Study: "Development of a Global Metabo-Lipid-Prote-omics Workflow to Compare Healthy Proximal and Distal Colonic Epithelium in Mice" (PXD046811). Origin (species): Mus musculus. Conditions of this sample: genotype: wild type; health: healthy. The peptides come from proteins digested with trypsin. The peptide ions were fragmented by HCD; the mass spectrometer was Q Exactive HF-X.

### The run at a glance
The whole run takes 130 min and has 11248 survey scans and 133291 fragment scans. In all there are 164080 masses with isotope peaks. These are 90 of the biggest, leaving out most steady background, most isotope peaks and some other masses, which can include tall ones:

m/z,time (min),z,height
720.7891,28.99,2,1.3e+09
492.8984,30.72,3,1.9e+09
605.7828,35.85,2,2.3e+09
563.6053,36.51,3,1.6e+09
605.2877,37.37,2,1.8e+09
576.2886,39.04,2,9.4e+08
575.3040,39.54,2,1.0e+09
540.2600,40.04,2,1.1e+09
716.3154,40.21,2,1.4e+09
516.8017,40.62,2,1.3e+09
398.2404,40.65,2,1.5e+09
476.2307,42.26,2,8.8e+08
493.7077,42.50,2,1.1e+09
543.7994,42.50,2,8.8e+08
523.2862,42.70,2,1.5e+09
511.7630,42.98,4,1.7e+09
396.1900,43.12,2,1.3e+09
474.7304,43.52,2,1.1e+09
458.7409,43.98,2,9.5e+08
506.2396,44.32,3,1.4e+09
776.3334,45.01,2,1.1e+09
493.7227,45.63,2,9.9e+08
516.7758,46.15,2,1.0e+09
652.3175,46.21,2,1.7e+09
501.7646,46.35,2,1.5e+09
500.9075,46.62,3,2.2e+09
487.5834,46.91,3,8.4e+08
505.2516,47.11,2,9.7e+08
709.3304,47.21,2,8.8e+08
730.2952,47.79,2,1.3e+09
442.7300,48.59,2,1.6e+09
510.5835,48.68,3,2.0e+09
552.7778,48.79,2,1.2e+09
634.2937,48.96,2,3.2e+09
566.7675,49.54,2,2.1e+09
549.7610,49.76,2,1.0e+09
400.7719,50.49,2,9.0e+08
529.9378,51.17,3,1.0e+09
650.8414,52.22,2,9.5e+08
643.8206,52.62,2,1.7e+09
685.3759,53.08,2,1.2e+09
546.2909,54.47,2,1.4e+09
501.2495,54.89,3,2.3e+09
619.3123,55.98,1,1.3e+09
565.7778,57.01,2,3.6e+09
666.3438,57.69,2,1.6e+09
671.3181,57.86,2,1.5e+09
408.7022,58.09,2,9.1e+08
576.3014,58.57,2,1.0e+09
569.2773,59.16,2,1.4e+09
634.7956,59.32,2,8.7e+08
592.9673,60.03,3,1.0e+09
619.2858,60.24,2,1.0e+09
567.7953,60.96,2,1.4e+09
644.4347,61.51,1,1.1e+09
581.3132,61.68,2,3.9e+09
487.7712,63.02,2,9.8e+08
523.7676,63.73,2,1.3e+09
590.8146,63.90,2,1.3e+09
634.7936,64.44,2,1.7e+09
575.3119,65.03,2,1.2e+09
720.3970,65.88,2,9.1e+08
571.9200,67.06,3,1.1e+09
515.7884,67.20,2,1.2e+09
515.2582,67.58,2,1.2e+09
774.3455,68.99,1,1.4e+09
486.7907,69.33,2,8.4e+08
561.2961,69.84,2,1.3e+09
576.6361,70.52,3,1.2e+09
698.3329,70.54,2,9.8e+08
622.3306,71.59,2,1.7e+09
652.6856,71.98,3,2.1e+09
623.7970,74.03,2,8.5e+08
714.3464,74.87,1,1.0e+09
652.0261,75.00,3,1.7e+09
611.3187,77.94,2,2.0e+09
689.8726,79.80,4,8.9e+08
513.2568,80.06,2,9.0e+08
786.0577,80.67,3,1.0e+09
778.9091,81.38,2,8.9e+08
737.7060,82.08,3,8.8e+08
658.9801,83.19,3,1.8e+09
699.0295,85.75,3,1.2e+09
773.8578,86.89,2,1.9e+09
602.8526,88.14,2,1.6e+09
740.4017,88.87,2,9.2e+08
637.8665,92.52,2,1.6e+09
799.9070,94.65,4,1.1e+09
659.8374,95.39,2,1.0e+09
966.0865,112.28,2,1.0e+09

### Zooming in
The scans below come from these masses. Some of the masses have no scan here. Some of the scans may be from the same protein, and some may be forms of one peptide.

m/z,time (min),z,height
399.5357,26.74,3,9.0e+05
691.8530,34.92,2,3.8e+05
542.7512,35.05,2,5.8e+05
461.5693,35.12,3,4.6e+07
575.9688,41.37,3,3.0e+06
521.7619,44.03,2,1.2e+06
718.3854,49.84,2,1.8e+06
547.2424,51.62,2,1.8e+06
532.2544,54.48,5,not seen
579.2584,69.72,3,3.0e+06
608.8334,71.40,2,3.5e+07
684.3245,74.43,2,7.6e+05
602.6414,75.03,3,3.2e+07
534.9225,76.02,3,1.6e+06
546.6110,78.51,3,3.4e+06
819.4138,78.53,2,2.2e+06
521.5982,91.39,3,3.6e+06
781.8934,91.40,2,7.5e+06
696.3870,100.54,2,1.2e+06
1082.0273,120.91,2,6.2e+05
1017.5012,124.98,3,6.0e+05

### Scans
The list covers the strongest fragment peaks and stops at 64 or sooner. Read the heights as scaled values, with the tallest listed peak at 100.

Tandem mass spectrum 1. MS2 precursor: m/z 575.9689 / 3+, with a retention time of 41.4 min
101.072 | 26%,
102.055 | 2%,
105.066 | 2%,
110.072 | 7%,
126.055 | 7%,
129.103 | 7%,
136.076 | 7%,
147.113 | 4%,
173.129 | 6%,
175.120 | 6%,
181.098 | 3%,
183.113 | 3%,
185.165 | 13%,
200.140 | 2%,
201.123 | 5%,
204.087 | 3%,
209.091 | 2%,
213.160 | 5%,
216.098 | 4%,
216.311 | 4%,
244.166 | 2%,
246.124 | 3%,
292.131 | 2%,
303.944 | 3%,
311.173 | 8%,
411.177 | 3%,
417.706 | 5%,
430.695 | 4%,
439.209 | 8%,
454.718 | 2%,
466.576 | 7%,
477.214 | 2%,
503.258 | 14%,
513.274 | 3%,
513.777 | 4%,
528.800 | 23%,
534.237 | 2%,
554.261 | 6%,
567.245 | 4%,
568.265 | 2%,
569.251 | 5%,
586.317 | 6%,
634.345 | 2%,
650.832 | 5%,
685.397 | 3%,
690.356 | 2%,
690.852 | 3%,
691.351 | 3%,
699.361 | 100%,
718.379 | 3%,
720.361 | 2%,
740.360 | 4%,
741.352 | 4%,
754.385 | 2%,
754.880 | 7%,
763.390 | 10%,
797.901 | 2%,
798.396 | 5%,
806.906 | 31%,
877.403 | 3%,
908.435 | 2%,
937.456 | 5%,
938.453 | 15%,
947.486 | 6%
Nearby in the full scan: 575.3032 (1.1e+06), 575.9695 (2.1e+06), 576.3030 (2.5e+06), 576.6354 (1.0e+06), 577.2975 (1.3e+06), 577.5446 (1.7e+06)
Possible peptides:
- ISQPEDSRQPSNVIR | high
From: SUZ RNA-binding domain-containing (Szrd1, Q6NXN1)
Ions assigned:
mz,ion
101.072,immonium Q
102.055,immonium E
173.129,a2
175.120,y1
183.113,b2-H2O
185.165,int(VI-CO)
201.123,b2
213.160,int(VI)
216.098,int(SQ)
311.173,b3-H2O
466.576,y12+++
528.800,y9++
586.317,y10++
650.832,y11++
685.397,y6
690.356,y12-H2O++
690.852,y12-NH3++
691.351,y12-NH3++ isotope
699.361,y12++
754.385,y13-H2O++
754.880,y13-NH3++
763.390,y13++
797.901,y14-H2O++
798.396,y14-NH3++
806.906,y14++

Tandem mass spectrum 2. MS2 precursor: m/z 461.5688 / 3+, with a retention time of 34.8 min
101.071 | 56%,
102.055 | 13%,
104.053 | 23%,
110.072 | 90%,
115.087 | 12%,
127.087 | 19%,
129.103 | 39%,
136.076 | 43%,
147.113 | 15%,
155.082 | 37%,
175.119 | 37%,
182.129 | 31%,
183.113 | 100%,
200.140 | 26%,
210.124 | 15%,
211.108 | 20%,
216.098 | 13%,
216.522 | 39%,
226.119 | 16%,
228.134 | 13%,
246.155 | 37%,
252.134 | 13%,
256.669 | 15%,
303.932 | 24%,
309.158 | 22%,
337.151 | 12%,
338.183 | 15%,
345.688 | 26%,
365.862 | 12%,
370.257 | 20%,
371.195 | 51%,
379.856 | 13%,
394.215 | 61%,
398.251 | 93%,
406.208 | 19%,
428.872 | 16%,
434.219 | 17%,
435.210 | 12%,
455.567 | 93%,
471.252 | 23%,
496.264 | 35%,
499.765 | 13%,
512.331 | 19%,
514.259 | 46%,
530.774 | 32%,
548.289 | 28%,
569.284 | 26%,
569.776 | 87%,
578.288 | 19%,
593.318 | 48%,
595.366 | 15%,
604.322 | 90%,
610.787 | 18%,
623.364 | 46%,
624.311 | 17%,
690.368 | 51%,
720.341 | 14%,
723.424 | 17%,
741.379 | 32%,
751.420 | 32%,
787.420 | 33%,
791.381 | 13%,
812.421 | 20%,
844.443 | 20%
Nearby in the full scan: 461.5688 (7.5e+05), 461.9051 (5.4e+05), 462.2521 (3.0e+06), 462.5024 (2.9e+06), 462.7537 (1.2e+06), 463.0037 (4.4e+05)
Possible peptides:
- QVQSQAHGLQMR | high
From: Structural maintenance of chromosomes protein 1A (Smc1a, Q9CU62)
Ions assigned:
mz,ion
101.071,a1
104.053,immonium M
110.072,immonium H
175.119,y1
200.140,a2
210.124,b2-H2O
211.108,b2-NH3
228.134,b2
338.183,b3-H2O
371.195,y6++
434.219,y3
455.567,prec-H2O+++
514.259,y9++
569.284,y10-H2O++
569.776,y10-NH3++
578.288,y10++
604.322,y5
624.311,b6-H2O
741.379,y6
812.421,y7

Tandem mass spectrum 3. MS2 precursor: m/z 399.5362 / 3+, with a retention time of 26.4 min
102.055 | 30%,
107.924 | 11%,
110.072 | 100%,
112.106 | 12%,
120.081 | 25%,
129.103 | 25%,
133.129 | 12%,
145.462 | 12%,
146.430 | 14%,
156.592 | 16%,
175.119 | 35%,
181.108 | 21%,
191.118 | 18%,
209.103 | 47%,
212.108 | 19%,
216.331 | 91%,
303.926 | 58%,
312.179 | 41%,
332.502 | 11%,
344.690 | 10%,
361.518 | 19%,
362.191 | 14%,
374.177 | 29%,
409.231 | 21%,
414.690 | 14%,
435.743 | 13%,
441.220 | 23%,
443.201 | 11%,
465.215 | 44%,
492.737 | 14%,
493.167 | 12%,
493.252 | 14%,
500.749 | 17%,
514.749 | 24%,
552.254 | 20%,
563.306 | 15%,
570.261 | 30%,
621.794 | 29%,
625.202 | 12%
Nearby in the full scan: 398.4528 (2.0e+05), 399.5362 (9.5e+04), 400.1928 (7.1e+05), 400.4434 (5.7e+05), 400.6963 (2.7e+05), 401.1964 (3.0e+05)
Possible peptides:
- NPDLGHGPPHR | high
From: Papilin (Papln, Q9EPX2)
Ions assigned:
mz,ion
110.072,immonium H
156.592,y2++
175.119,y1
312.179,y2
409.231,y3
435.743,y8++
493.252,y9++
563.306,y5

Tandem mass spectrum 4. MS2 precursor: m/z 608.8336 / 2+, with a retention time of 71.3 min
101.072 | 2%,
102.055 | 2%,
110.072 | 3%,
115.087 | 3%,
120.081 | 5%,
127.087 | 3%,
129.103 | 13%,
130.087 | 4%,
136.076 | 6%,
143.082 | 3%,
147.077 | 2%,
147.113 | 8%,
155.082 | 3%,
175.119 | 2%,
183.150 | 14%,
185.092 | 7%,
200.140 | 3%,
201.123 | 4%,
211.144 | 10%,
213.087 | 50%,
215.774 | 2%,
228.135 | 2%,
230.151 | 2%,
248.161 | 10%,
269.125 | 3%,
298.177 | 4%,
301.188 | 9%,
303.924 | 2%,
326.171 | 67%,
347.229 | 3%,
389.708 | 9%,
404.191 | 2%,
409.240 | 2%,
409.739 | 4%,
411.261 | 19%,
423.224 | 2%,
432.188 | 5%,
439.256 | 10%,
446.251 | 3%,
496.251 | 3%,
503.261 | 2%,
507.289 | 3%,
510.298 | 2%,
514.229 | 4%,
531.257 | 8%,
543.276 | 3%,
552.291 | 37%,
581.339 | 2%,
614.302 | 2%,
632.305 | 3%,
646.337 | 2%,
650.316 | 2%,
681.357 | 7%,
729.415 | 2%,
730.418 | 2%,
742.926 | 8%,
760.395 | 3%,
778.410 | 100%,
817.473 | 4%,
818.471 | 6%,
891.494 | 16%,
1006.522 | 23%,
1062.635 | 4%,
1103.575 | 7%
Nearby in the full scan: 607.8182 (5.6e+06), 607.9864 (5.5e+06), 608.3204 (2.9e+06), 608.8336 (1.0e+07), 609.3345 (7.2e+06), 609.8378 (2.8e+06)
Possible peptides:
- LPDLPGNYVTK | high
From: Pregnancy zone protein (Pzp, Q61838)
Ions assigned:
mz,ion
127.087,int(PG-CO)
129.103,y1-H2O
130.087,y1-NH3
136.076,immonium Y
147.113,y1
155.082,int(PG)
183.150,a2
185.092,int(PD-CO)
201.123,int(VT)
211.144,b2
213.087,int(PD)
230.151,y2-H2O
248.161,y2
269.125,int(PGN)
298.177,a3
326.171,b3
347.229,y3
389.708,y7++
411.261,a4
423.224,int(PDLP)
432.188,int(PGNY)
439.256,b4
446.251,y8++
510.298,y4
531.257,int(PGNYV)
552.291,y10++
632.305,int(PGNYVT)
681.357,y6
760.395,y7-H2O
778.410,y7
891.494,y8
1006.522,y9
1103.575,y10

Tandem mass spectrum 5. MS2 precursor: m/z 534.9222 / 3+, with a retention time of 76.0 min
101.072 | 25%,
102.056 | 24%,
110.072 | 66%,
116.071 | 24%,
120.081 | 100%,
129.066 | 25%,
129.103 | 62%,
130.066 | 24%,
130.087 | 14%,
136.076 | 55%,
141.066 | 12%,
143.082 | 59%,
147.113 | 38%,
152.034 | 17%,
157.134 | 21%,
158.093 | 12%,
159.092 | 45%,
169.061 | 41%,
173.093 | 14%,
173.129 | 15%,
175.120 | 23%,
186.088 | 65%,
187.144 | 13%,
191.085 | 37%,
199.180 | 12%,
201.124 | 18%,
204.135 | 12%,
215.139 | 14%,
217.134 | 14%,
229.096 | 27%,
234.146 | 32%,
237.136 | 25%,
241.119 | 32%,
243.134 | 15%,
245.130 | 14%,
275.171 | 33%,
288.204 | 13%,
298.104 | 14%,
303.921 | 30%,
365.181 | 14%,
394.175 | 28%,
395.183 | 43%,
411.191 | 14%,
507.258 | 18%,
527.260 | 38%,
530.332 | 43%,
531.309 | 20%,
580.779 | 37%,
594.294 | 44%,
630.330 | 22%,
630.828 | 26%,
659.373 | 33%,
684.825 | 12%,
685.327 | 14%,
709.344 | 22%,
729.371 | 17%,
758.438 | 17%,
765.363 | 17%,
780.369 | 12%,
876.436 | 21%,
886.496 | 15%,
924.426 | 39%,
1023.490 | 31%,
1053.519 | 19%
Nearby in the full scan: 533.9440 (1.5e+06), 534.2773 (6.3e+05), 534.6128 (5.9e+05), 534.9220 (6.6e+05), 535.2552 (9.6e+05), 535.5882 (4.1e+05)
Possible peptides:
- GQAWHVGSWSLC(+57.02)SK | high
From: Papilin (Papln, Q9EPX2)
Ions assigned:
mz,ion
101.072,immonium Q
110.072,immonium H
129.103,y1-H2O
130.087,y1-NH3
147.113,y1
158.093,a2
159.092,immonium W
169.061,b2-NH3
186.088,b2
234.146,y2
245.130,y4-H2O++
394.175,y3
395.183,int(AWH)
507.258,y4
580.779,y10++
594.294,y5
709.344,y12++
780.369,y6
924.426,y8
1023.490,y9

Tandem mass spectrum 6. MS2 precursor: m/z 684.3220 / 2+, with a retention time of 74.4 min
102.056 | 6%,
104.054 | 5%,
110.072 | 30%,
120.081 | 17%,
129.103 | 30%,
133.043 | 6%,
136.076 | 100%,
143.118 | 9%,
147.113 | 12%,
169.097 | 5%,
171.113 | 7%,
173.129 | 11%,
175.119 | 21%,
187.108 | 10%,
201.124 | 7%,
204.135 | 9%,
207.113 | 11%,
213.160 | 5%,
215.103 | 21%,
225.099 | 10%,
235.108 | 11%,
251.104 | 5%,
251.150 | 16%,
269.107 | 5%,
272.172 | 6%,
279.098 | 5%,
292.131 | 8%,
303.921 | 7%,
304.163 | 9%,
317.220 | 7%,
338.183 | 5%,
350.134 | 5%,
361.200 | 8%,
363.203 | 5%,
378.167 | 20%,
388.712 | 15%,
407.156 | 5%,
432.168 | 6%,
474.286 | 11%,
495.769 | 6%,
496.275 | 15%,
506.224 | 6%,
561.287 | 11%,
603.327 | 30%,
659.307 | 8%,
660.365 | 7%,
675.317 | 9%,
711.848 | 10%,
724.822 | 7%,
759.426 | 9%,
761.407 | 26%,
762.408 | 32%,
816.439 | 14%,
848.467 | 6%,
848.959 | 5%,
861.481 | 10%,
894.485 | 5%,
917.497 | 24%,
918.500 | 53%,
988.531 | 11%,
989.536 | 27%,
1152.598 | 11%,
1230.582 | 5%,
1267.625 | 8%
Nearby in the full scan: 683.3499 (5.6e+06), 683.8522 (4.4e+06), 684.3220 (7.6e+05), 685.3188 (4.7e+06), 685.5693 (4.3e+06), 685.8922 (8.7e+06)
Possible peptides:
- HSLSFNDC(+57.02)FLK | fairly high
From: Hepatocyte nuclear factor 3-beta (Foxa2, P35583)
Ions assigned:
mz,ion
110.072,immonium H
120.081,immonium F
129.103,y1-H2O
133.043,immonium C(cam)
147.113,y1
225.099,b2
338.183,b3
675.317,prec-H2O++
1230.582,y10

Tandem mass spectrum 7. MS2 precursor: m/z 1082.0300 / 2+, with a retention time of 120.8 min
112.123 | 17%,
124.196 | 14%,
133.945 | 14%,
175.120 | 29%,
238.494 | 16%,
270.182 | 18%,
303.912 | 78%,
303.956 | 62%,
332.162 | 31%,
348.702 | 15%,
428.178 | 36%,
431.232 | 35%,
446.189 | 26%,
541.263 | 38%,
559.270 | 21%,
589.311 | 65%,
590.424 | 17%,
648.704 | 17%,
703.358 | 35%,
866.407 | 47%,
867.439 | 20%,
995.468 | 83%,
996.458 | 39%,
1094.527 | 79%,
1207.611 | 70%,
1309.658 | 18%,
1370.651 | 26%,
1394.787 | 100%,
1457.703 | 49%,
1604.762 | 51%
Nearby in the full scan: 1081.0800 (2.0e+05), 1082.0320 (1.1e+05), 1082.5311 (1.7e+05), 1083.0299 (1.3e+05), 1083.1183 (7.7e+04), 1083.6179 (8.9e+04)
Possible peptides:
- SAATDIFSYLVEYNPSMVR | high
From: Serine/threonine-protein phosphatase 4 regulatory subunit 3A (Ppp4r3a, Q6P2K6)
Ions assigned:
mz,ion
175.120,y1
428.178,b5-H2O
446.189,b5
541.263,b6-H2O
559.270,b6
589.311,y5
703.358,y6
866.407,y7
995.468,y8
1094.527,y9
1207.611,y10
1370.651,y11
1457.703,y12
1604.762,y13

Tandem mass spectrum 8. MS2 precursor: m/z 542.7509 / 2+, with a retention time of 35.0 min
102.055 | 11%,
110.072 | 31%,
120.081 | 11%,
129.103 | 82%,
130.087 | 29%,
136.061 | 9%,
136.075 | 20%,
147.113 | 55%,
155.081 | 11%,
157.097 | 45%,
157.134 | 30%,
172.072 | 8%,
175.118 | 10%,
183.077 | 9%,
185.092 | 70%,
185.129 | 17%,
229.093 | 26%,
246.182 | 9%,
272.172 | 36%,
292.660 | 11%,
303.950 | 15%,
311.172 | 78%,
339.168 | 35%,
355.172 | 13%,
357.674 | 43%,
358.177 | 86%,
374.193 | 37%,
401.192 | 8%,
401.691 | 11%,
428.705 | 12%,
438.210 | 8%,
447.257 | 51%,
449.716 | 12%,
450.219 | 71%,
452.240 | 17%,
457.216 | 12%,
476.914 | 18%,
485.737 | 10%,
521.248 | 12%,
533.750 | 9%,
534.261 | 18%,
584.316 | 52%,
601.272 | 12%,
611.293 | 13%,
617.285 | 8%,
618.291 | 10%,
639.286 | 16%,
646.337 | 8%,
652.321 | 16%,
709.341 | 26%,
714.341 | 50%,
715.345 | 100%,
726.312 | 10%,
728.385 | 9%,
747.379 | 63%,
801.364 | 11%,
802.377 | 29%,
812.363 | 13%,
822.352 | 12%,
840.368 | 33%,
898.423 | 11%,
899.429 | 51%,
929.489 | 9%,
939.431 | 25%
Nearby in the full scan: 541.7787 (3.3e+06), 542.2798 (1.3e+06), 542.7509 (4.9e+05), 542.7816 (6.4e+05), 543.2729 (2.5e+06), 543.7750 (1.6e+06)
Possible peptides: no reliable match

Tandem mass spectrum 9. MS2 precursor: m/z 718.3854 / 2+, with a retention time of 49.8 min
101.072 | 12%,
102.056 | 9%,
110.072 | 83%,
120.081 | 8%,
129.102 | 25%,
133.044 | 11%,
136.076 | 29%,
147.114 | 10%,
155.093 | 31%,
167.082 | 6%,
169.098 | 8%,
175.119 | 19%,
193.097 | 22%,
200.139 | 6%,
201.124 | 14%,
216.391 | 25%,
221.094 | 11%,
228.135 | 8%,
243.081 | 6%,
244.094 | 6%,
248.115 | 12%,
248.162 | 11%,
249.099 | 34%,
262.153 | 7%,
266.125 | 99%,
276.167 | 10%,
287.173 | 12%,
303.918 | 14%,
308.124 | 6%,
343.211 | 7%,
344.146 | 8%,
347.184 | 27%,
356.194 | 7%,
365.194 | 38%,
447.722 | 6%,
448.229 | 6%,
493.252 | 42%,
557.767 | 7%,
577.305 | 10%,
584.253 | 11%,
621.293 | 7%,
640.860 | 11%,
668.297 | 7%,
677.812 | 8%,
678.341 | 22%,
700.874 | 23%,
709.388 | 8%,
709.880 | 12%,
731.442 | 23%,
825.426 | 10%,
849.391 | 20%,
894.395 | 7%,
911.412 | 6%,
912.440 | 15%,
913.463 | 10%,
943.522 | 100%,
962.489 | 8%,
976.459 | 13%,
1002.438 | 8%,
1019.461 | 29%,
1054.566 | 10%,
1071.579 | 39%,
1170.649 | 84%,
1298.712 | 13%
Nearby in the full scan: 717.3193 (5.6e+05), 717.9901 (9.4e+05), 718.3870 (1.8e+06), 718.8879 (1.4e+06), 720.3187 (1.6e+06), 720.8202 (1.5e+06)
Possible peptides:
- HQVQPDGSLVISR | high
From: Papilin (Papln, Q9EPX2)
Ions assigned:
mz,ion
101.072,immonium Q
110.072,immonium H
175.119,y1
200.139,int(QV-CO)
201.124,int(SL)
228.135,int(QV)
248.115,b2-H2O
249.099,b2-NH3
262.153,y2
266.125,b2
347.184,b3-H2O
356.194,int(QVQ)
365.194,b3
493.252,b4
709.388,prec-H2O++
709.880,prec-NH3++
731.442,y7
849.391,b8
943.522,y9
1071.579,y10
1170.649,y11
1298.712,y12

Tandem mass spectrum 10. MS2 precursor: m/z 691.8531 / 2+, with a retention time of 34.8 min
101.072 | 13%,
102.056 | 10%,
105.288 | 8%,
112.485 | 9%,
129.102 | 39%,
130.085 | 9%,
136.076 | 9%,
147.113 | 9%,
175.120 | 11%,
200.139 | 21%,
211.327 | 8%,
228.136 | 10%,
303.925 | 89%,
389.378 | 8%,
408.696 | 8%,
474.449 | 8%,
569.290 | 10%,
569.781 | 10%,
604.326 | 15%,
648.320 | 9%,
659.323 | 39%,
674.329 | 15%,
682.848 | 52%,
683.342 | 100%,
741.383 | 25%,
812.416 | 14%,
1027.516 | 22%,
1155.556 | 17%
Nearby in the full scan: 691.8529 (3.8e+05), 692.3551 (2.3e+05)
Same neutral mass as scan 2, at another charge and at about the same time. Shared peaks include that scan's b2, y1, y5, y6 and y7.
Possible peptides:
- QVQSQAHGLQMR | high
From: Structural maintenance of chromosomes protein 1A (Smc1a, Q9CU62)
Ions assigned:
mz,ion
101.072,a1
175.120,y1
200.139,a2
228.136,b2
569.290,y10-H2O++
569.781,y10-NH3++
604.326,y5
682.848,prec-H2O++
683.342,prec-NH3++
741.383,y6
812.416,y7
1027.516,y9
1155.556,y10

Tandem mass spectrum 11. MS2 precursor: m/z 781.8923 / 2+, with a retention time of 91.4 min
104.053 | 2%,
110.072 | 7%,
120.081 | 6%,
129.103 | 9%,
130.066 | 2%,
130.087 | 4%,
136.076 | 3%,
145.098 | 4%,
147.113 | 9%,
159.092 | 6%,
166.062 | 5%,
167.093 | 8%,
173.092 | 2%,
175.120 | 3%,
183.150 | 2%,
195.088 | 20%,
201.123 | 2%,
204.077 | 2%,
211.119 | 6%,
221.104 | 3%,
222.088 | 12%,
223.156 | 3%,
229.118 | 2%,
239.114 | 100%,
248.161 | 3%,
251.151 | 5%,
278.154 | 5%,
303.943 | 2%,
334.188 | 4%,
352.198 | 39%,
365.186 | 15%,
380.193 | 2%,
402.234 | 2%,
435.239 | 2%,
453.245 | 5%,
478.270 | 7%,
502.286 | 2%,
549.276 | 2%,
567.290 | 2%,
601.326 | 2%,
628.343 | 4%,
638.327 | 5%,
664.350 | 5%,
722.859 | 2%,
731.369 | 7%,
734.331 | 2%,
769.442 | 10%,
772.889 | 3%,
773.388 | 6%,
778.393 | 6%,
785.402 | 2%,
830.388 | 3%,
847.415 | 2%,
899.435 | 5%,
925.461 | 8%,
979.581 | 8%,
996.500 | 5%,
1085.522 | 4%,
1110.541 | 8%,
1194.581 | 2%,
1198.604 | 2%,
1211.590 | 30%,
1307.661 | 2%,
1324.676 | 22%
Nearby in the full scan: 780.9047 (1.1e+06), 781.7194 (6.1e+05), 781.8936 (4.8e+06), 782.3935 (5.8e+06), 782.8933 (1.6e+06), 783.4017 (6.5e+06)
Possible peptides:
- THITNAFNWLSMK | high
From: Pregnancy zone protein (Pzp, Q61838)
Ions assigned:
mz,ion
104.053,immonium M
110.072,immonium H
120.081,immonium F
129.103,y1-H2O
130.087,y1-NH3
147.113,y1
159.092,immonium W
201.123,int(LS)
211.119,a2
221.104,b2-H2O
223.156,int(HI-CO)
239.114,b2
251.151,int(HI)
278.154,y2
334.188,b3-H2O
352.198,b3
365.186,y3
435.239,b4-H2O
453.245,b4
478.270,y4
549.276,b5-H2O
567.290,b5
638.327,b6
664.350,y5
722.859,y12-NH3++
731.369,y12++
772.889,prec-H2O++
773.388,prec-NH3++
778.393,y6
785.402,b7
899.435,b8
925.461,y7
996.500,y8
1085.522,b9
1110.541,y9
1198.604,b10
1211.590,y10
1324.676,y11

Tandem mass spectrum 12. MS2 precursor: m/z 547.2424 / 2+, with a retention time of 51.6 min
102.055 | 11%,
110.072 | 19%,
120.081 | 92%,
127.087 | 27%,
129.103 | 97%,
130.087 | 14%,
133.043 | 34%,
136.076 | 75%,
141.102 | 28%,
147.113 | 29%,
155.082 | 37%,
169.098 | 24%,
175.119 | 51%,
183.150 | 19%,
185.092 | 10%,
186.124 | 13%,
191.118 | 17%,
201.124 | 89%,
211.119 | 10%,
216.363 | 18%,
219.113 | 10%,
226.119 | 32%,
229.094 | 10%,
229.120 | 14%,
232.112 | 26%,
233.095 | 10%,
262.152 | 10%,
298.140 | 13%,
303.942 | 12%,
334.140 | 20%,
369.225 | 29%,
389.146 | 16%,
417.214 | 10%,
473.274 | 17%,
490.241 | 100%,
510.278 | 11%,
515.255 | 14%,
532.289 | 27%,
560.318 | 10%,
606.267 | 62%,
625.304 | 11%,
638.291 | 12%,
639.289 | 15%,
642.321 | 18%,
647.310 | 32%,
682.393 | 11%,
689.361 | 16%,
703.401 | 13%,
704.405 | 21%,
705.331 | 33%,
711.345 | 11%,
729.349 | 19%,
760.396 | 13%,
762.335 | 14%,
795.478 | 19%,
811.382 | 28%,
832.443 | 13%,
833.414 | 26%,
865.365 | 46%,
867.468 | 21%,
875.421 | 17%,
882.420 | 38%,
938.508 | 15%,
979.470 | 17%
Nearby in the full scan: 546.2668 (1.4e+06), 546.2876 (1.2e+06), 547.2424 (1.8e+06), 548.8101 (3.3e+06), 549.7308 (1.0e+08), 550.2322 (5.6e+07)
Possible peptides:
- DIC(+57.02)VDGVC(+57.02)R | high
From: Papilin (Papln, Q9EPX2)
Ions assigned:
mz,ion
133.043,immonium C(cam)
175.119,y1
201.124,a2
229.120,b2
389.146,b3
606.267,y5
705.331,y6
865.365,y7

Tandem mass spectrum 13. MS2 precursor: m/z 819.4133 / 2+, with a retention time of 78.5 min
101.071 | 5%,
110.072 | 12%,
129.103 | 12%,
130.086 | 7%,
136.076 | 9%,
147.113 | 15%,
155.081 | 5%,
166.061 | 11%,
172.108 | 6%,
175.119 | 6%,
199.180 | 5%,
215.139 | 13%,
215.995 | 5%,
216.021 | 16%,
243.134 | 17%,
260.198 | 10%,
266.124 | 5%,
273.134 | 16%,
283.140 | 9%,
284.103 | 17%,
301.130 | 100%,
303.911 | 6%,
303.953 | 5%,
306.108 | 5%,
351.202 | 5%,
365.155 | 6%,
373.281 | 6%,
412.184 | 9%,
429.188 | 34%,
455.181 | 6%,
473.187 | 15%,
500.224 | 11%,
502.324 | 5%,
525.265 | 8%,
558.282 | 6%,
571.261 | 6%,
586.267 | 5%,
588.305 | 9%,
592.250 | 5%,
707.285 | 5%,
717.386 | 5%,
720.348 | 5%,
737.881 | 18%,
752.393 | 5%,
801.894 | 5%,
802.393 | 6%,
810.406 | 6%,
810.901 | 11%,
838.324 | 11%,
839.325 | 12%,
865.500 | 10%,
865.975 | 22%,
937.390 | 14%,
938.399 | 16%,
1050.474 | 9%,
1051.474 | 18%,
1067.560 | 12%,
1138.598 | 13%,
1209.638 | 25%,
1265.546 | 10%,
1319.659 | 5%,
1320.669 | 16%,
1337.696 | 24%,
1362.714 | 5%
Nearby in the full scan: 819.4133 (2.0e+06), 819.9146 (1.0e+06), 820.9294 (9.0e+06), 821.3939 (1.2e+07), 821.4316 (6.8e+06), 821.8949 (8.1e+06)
Possible peptides:
- YHQAASDSYLELLK | high
From: Ankyrin repeat and SAM domain-containing protein 4B (Anks4b, Q8K3X6)
Ions assigned:
mz,ion
101.071,immonium Q
110.072,immonium H
129.103,y1-H2O
130.086,y1-NH3
136.076,immonium Y
147.113,y1
215.139,int(LE-CO)
243.134,int(LE)
260.198,y2
266.124,int(HQ)
273.134,a2
301.130,b2
373.281,y3
429.188,b3
500.224,b4
502.324,y4
571.261,b5
737.881,y13++
810.406,prec-H2O++
810.901,prec-NH3++
865.500,y7
1067.560,y9
1138.598,y10
1209.638,y11
1265.546,b11
1320.669,y12-NH3
1337.696,y12

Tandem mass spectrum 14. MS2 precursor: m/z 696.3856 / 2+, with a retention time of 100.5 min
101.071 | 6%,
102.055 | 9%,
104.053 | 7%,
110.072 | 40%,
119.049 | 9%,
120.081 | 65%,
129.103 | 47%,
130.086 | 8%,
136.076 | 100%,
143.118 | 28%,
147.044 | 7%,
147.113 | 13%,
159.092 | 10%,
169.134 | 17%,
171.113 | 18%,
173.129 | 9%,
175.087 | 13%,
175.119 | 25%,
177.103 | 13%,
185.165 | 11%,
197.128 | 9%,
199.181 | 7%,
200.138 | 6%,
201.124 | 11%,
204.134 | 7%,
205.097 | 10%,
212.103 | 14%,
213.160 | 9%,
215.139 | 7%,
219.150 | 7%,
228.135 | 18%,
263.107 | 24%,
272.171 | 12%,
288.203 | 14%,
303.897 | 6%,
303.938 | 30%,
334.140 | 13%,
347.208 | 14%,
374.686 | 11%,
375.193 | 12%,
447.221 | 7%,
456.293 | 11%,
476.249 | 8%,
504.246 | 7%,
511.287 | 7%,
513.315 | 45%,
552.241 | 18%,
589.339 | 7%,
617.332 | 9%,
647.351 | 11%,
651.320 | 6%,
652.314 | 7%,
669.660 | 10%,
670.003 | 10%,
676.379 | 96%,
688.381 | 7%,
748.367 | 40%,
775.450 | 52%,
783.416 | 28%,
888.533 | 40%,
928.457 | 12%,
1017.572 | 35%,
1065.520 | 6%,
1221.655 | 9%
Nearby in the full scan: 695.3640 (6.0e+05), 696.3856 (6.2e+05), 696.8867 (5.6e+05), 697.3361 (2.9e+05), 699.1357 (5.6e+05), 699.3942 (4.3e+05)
Possible peptides:
- GLGFELVYGPAIR | high
From: Ribonuclease P protein subunit p30 (Rpp30, O88796)
Ions assigned:
mz,ion
102.055,immonium E
120.081,immonium F
136.076,immonium Y
143.118,a2
171.113,b2
175.119,y1
177.103,int(GF-CO)
185.165,int(LV-CO)
200.138,a3
205.097,int(GF)
213.160,int(LV)
228.135,b3
288.203,y2
334.140,int(GFE)
447.221,int(LGFE)
456.293,y4
476.249,a5
504.246,b5
513.315,y5
589.339,a6
617.332,b6
676.379,y6
775.450,y7
888.533,y8
1017.572,y9
1221.655,y11

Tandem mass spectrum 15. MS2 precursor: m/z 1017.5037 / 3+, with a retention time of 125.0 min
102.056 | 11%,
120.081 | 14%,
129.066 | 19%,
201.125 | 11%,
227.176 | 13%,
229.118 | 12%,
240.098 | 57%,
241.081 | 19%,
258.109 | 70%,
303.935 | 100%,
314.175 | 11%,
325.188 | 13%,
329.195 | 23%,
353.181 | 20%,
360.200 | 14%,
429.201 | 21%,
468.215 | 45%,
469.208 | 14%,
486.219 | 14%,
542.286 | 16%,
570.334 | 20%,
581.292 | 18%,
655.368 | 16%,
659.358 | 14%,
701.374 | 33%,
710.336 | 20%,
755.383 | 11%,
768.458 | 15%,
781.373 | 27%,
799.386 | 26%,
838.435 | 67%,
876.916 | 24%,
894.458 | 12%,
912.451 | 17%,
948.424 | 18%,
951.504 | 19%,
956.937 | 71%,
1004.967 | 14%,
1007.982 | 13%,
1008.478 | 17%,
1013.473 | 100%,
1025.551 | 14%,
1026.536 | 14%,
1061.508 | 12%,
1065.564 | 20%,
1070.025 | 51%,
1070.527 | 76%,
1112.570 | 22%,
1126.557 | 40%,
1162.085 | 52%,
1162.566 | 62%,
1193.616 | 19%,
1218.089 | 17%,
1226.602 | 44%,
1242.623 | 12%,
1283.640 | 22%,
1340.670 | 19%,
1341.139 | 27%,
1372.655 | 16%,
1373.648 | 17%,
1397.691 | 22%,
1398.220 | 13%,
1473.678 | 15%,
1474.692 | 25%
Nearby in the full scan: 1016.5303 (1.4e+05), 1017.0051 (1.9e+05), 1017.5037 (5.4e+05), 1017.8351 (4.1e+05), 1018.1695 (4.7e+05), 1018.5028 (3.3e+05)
Possible peptides:
- EQIDLEALLLC(+57.02)SDEDLQNIHMQLGPR | high
From: Ankyrin repeat and SAM domain-containing protein 4B (Anks4b, Q8K3X6)
Ions assigned:
mz,ion
102.056,a1
201.125,int(ID-CO)
227.176,int(LL)
229.118,int(ID)
240.098,b2-H2O
241.081,b2-NH3
258.109,b2
329.195,y3
353.181,b3-H2O
429.201,int(DLEA)
468.215,b4-H2O
486.219,b4
570.334,y5
581.292,b5-H2O
701.374,y6
710.336,b6-H2O
781.373,b7-H2O
799.386,b7
838.435,y7
876.916,y15++
894.458,b8-H2O
912.451,b8
948.424,y16-NH3++
951.504,y8
956.937,y16++
1004.967,y17-NH3++
1013.473,y17++
1025.551,b9
1061.508,y18-NH3++
1065.564,y9
1070.025,y18++
1070.527,y18++ isotope
1126.557,y19++
1162.085,y20++
1193.616,y10
1218.089,y21-NH3++
1226.602,y21++
1340.670,y23++

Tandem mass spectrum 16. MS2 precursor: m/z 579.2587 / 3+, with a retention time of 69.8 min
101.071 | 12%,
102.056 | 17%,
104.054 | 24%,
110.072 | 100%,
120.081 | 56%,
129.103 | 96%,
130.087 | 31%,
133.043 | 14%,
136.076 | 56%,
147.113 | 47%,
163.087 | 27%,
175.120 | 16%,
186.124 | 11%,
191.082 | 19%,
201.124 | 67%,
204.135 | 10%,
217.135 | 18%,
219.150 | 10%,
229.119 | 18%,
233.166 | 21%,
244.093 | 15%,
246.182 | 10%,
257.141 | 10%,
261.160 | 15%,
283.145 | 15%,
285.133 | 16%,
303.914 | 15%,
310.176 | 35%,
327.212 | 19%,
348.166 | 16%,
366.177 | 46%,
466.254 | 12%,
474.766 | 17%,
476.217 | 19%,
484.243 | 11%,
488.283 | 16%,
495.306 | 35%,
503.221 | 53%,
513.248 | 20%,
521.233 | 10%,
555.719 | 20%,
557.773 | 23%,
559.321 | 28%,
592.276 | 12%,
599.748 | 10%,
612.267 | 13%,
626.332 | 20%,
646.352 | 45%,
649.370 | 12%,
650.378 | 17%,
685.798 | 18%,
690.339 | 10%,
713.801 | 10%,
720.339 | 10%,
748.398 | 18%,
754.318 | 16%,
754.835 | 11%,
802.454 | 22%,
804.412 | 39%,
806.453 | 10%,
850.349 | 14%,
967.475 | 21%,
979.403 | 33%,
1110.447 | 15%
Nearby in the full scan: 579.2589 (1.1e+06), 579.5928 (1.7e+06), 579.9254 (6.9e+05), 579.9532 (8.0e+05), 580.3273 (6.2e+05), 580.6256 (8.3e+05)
Possible peptides:
- DLHFLMEC(+57.02)NHEYK | high
From: Sorting nexin-9 (Snx9, Q91VH2)
Ions assigned:
mz,ion
102.056,immonium E
104.054,immonium M
110.072,immonium H
120.081,immonium F
129.103,y1-H2O
130.087,y1-NH3
133.043,immonium C(cam)
136.076,immonium Y
147.113,y1
201.124,a2
229.119,b2
233.166,int(FL-CO)
257.141,int(HF-CO)
261.160,int(FL)
285.133,int(HF)
310.176,y2
348.166,b3-H2O
366.177,b3
503.221,y11+++
513.248,b4
555.719,y8++
612.267,y9++
626.332,b5
685.798,y10++
713.801,b11++
754.318,y11++
850.349,y6
979.403,y7
1110.447,y8

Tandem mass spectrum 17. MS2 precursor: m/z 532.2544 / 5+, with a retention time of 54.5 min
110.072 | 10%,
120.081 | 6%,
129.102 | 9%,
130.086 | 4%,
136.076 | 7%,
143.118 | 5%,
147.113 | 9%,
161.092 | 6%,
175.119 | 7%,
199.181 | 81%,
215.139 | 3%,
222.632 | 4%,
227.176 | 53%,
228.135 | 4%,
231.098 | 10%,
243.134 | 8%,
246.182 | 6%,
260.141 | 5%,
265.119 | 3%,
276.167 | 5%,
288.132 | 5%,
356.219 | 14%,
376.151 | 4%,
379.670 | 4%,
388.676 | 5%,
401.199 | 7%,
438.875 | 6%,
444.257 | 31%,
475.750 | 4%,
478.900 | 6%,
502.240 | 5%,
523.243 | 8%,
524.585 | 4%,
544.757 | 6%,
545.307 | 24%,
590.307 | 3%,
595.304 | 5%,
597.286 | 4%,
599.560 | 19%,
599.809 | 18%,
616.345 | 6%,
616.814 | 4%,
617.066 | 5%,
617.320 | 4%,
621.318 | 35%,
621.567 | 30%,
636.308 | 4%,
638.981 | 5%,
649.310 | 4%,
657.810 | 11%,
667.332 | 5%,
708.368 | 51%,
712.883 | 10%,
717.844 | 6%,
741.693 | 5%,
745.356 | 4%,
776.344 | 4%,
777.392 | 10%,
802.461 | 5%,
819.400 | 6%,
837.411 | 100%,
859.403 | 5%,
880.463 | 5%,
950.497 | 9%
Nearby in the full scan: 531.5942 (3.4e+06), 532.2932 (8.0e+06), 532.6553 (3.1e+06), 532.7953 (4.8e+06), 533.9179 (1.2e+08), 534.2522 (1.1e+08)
Possible peptides: no confident match

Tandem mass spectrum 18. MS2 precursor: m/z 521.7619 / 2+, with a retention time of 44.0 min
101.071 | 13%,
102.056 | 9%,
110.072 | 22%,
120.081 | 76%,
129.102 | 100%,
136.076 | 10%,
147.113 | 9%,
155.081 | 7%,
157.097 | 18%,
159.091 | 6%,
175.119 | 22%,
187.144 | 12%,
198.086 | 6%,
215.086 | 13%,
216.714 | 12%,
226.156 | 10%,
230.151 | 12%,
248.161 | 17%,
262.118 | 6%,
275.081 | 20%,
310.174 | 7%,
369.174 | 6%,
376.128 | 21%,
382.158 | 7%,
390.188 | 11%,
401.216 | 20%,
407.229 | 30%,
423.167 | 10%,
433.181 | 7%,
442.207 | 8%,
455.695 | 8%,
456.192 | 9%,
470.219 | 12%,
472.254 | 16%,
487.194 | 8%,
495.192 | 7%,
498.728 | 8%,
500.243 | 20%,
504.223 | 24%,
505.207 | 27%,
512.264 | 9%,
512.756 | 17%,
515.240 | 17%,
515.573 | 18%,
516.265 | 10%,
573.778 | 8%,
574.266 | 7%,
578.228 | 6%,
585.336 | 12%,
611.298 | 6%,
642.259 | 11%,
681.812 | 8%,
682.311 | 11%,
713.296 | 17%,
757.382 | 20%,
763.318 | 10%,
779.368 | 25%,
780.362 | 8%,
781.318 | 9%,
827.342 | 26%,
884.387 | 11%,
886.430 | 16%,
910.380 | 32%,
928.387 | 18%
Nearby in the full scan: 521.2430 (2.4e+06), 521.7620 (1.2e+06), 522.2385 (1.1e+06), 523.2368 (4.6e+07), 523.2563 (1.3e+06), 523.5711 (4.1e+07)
Possible peptides:
- GVEGDLAPER | high
From: Papilin (Papln, Q9EPX2)
Ions assigned:
mz,ion
102.056,immonium E
129.102,a2
157.097,b2
175.119,y1
401.216,y3
472.254,y4
512.756,prec-H2O++
585.336,y5
757.382,y7
886.430,y8

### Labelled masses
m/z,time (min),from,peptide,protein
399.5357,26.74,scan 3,NPDLGHGPPHR,Papln
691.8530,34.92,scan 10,QVQSQAHGLQMR,Smc1a
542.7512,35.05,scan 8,unassigned,-
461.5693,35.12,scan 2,QVQSQAHGLQMR,Smc1a
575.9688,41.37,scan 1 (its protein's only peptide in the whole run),ISQPEDSRQPSNVIR,Szrd1 (rests on one peptide)
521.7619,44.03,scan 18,GVEGDLAPER,Papln
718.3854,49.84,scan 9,HQVQPDGSLVISR,Papln
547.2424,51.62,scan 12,DIC(+57.02)VDGVC(+57.02)R,Papln
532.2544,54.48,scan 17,unassigned,-
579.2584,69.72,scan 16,DLHFLMEC(+57.02)NHEYK,Snx9
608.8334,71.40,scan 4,LPDLPGNYVTK,Pzp
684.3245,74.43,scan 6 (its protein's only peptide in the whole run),HSLSFNDC(+57.02)FLK,Foxa2 (rests on one peptide)
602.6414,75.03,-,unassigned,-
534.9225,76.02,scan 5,GQAWHVGSWSLC(+57.02)SK,Papln
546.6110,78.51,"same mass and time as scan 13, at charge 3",YHQAASDSYLELLK,Anks4b
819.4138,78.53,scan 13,YHQAASDSYLELLK,Anks4b
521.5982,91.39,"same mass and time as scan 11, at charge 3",THITNAFNWLSMK,Pzp
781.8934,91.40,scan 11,THITNAFNWLSMK,Pzp
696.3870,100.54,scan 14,GLGFELVYGPAIR,Rpp30
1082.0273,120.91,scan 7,SAATDIFSYLVEYNPSMVR,Ppp4r3a
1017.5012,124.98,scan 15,EQIDLEALLLC(+57.02)SDEDLQNIHMQLGPR,Anks4b

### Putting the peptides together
- Scans 3, 5, 9, 12 and 18: 5 peptides of Papilin (Papln, Q9EPX2). These scans cover residues 148-156, 259-268, 486-499, 1010-1020 and 1089-1101 of its 1280 residues.
- Scans 4 and 11: 2 peptides of Pregnancy zone protein (Pzp, Q61838). These scans cover residues 1074-1086 and 1323-1333 of its 1495 residues.
- Scans 13 and 15: 2 peptides of Ankyrin repeat and SAM domain-containing protein 4B (Anks4b, Q8K3X6). These scans cover residues 5-18 and 373-398 of its 423 residues.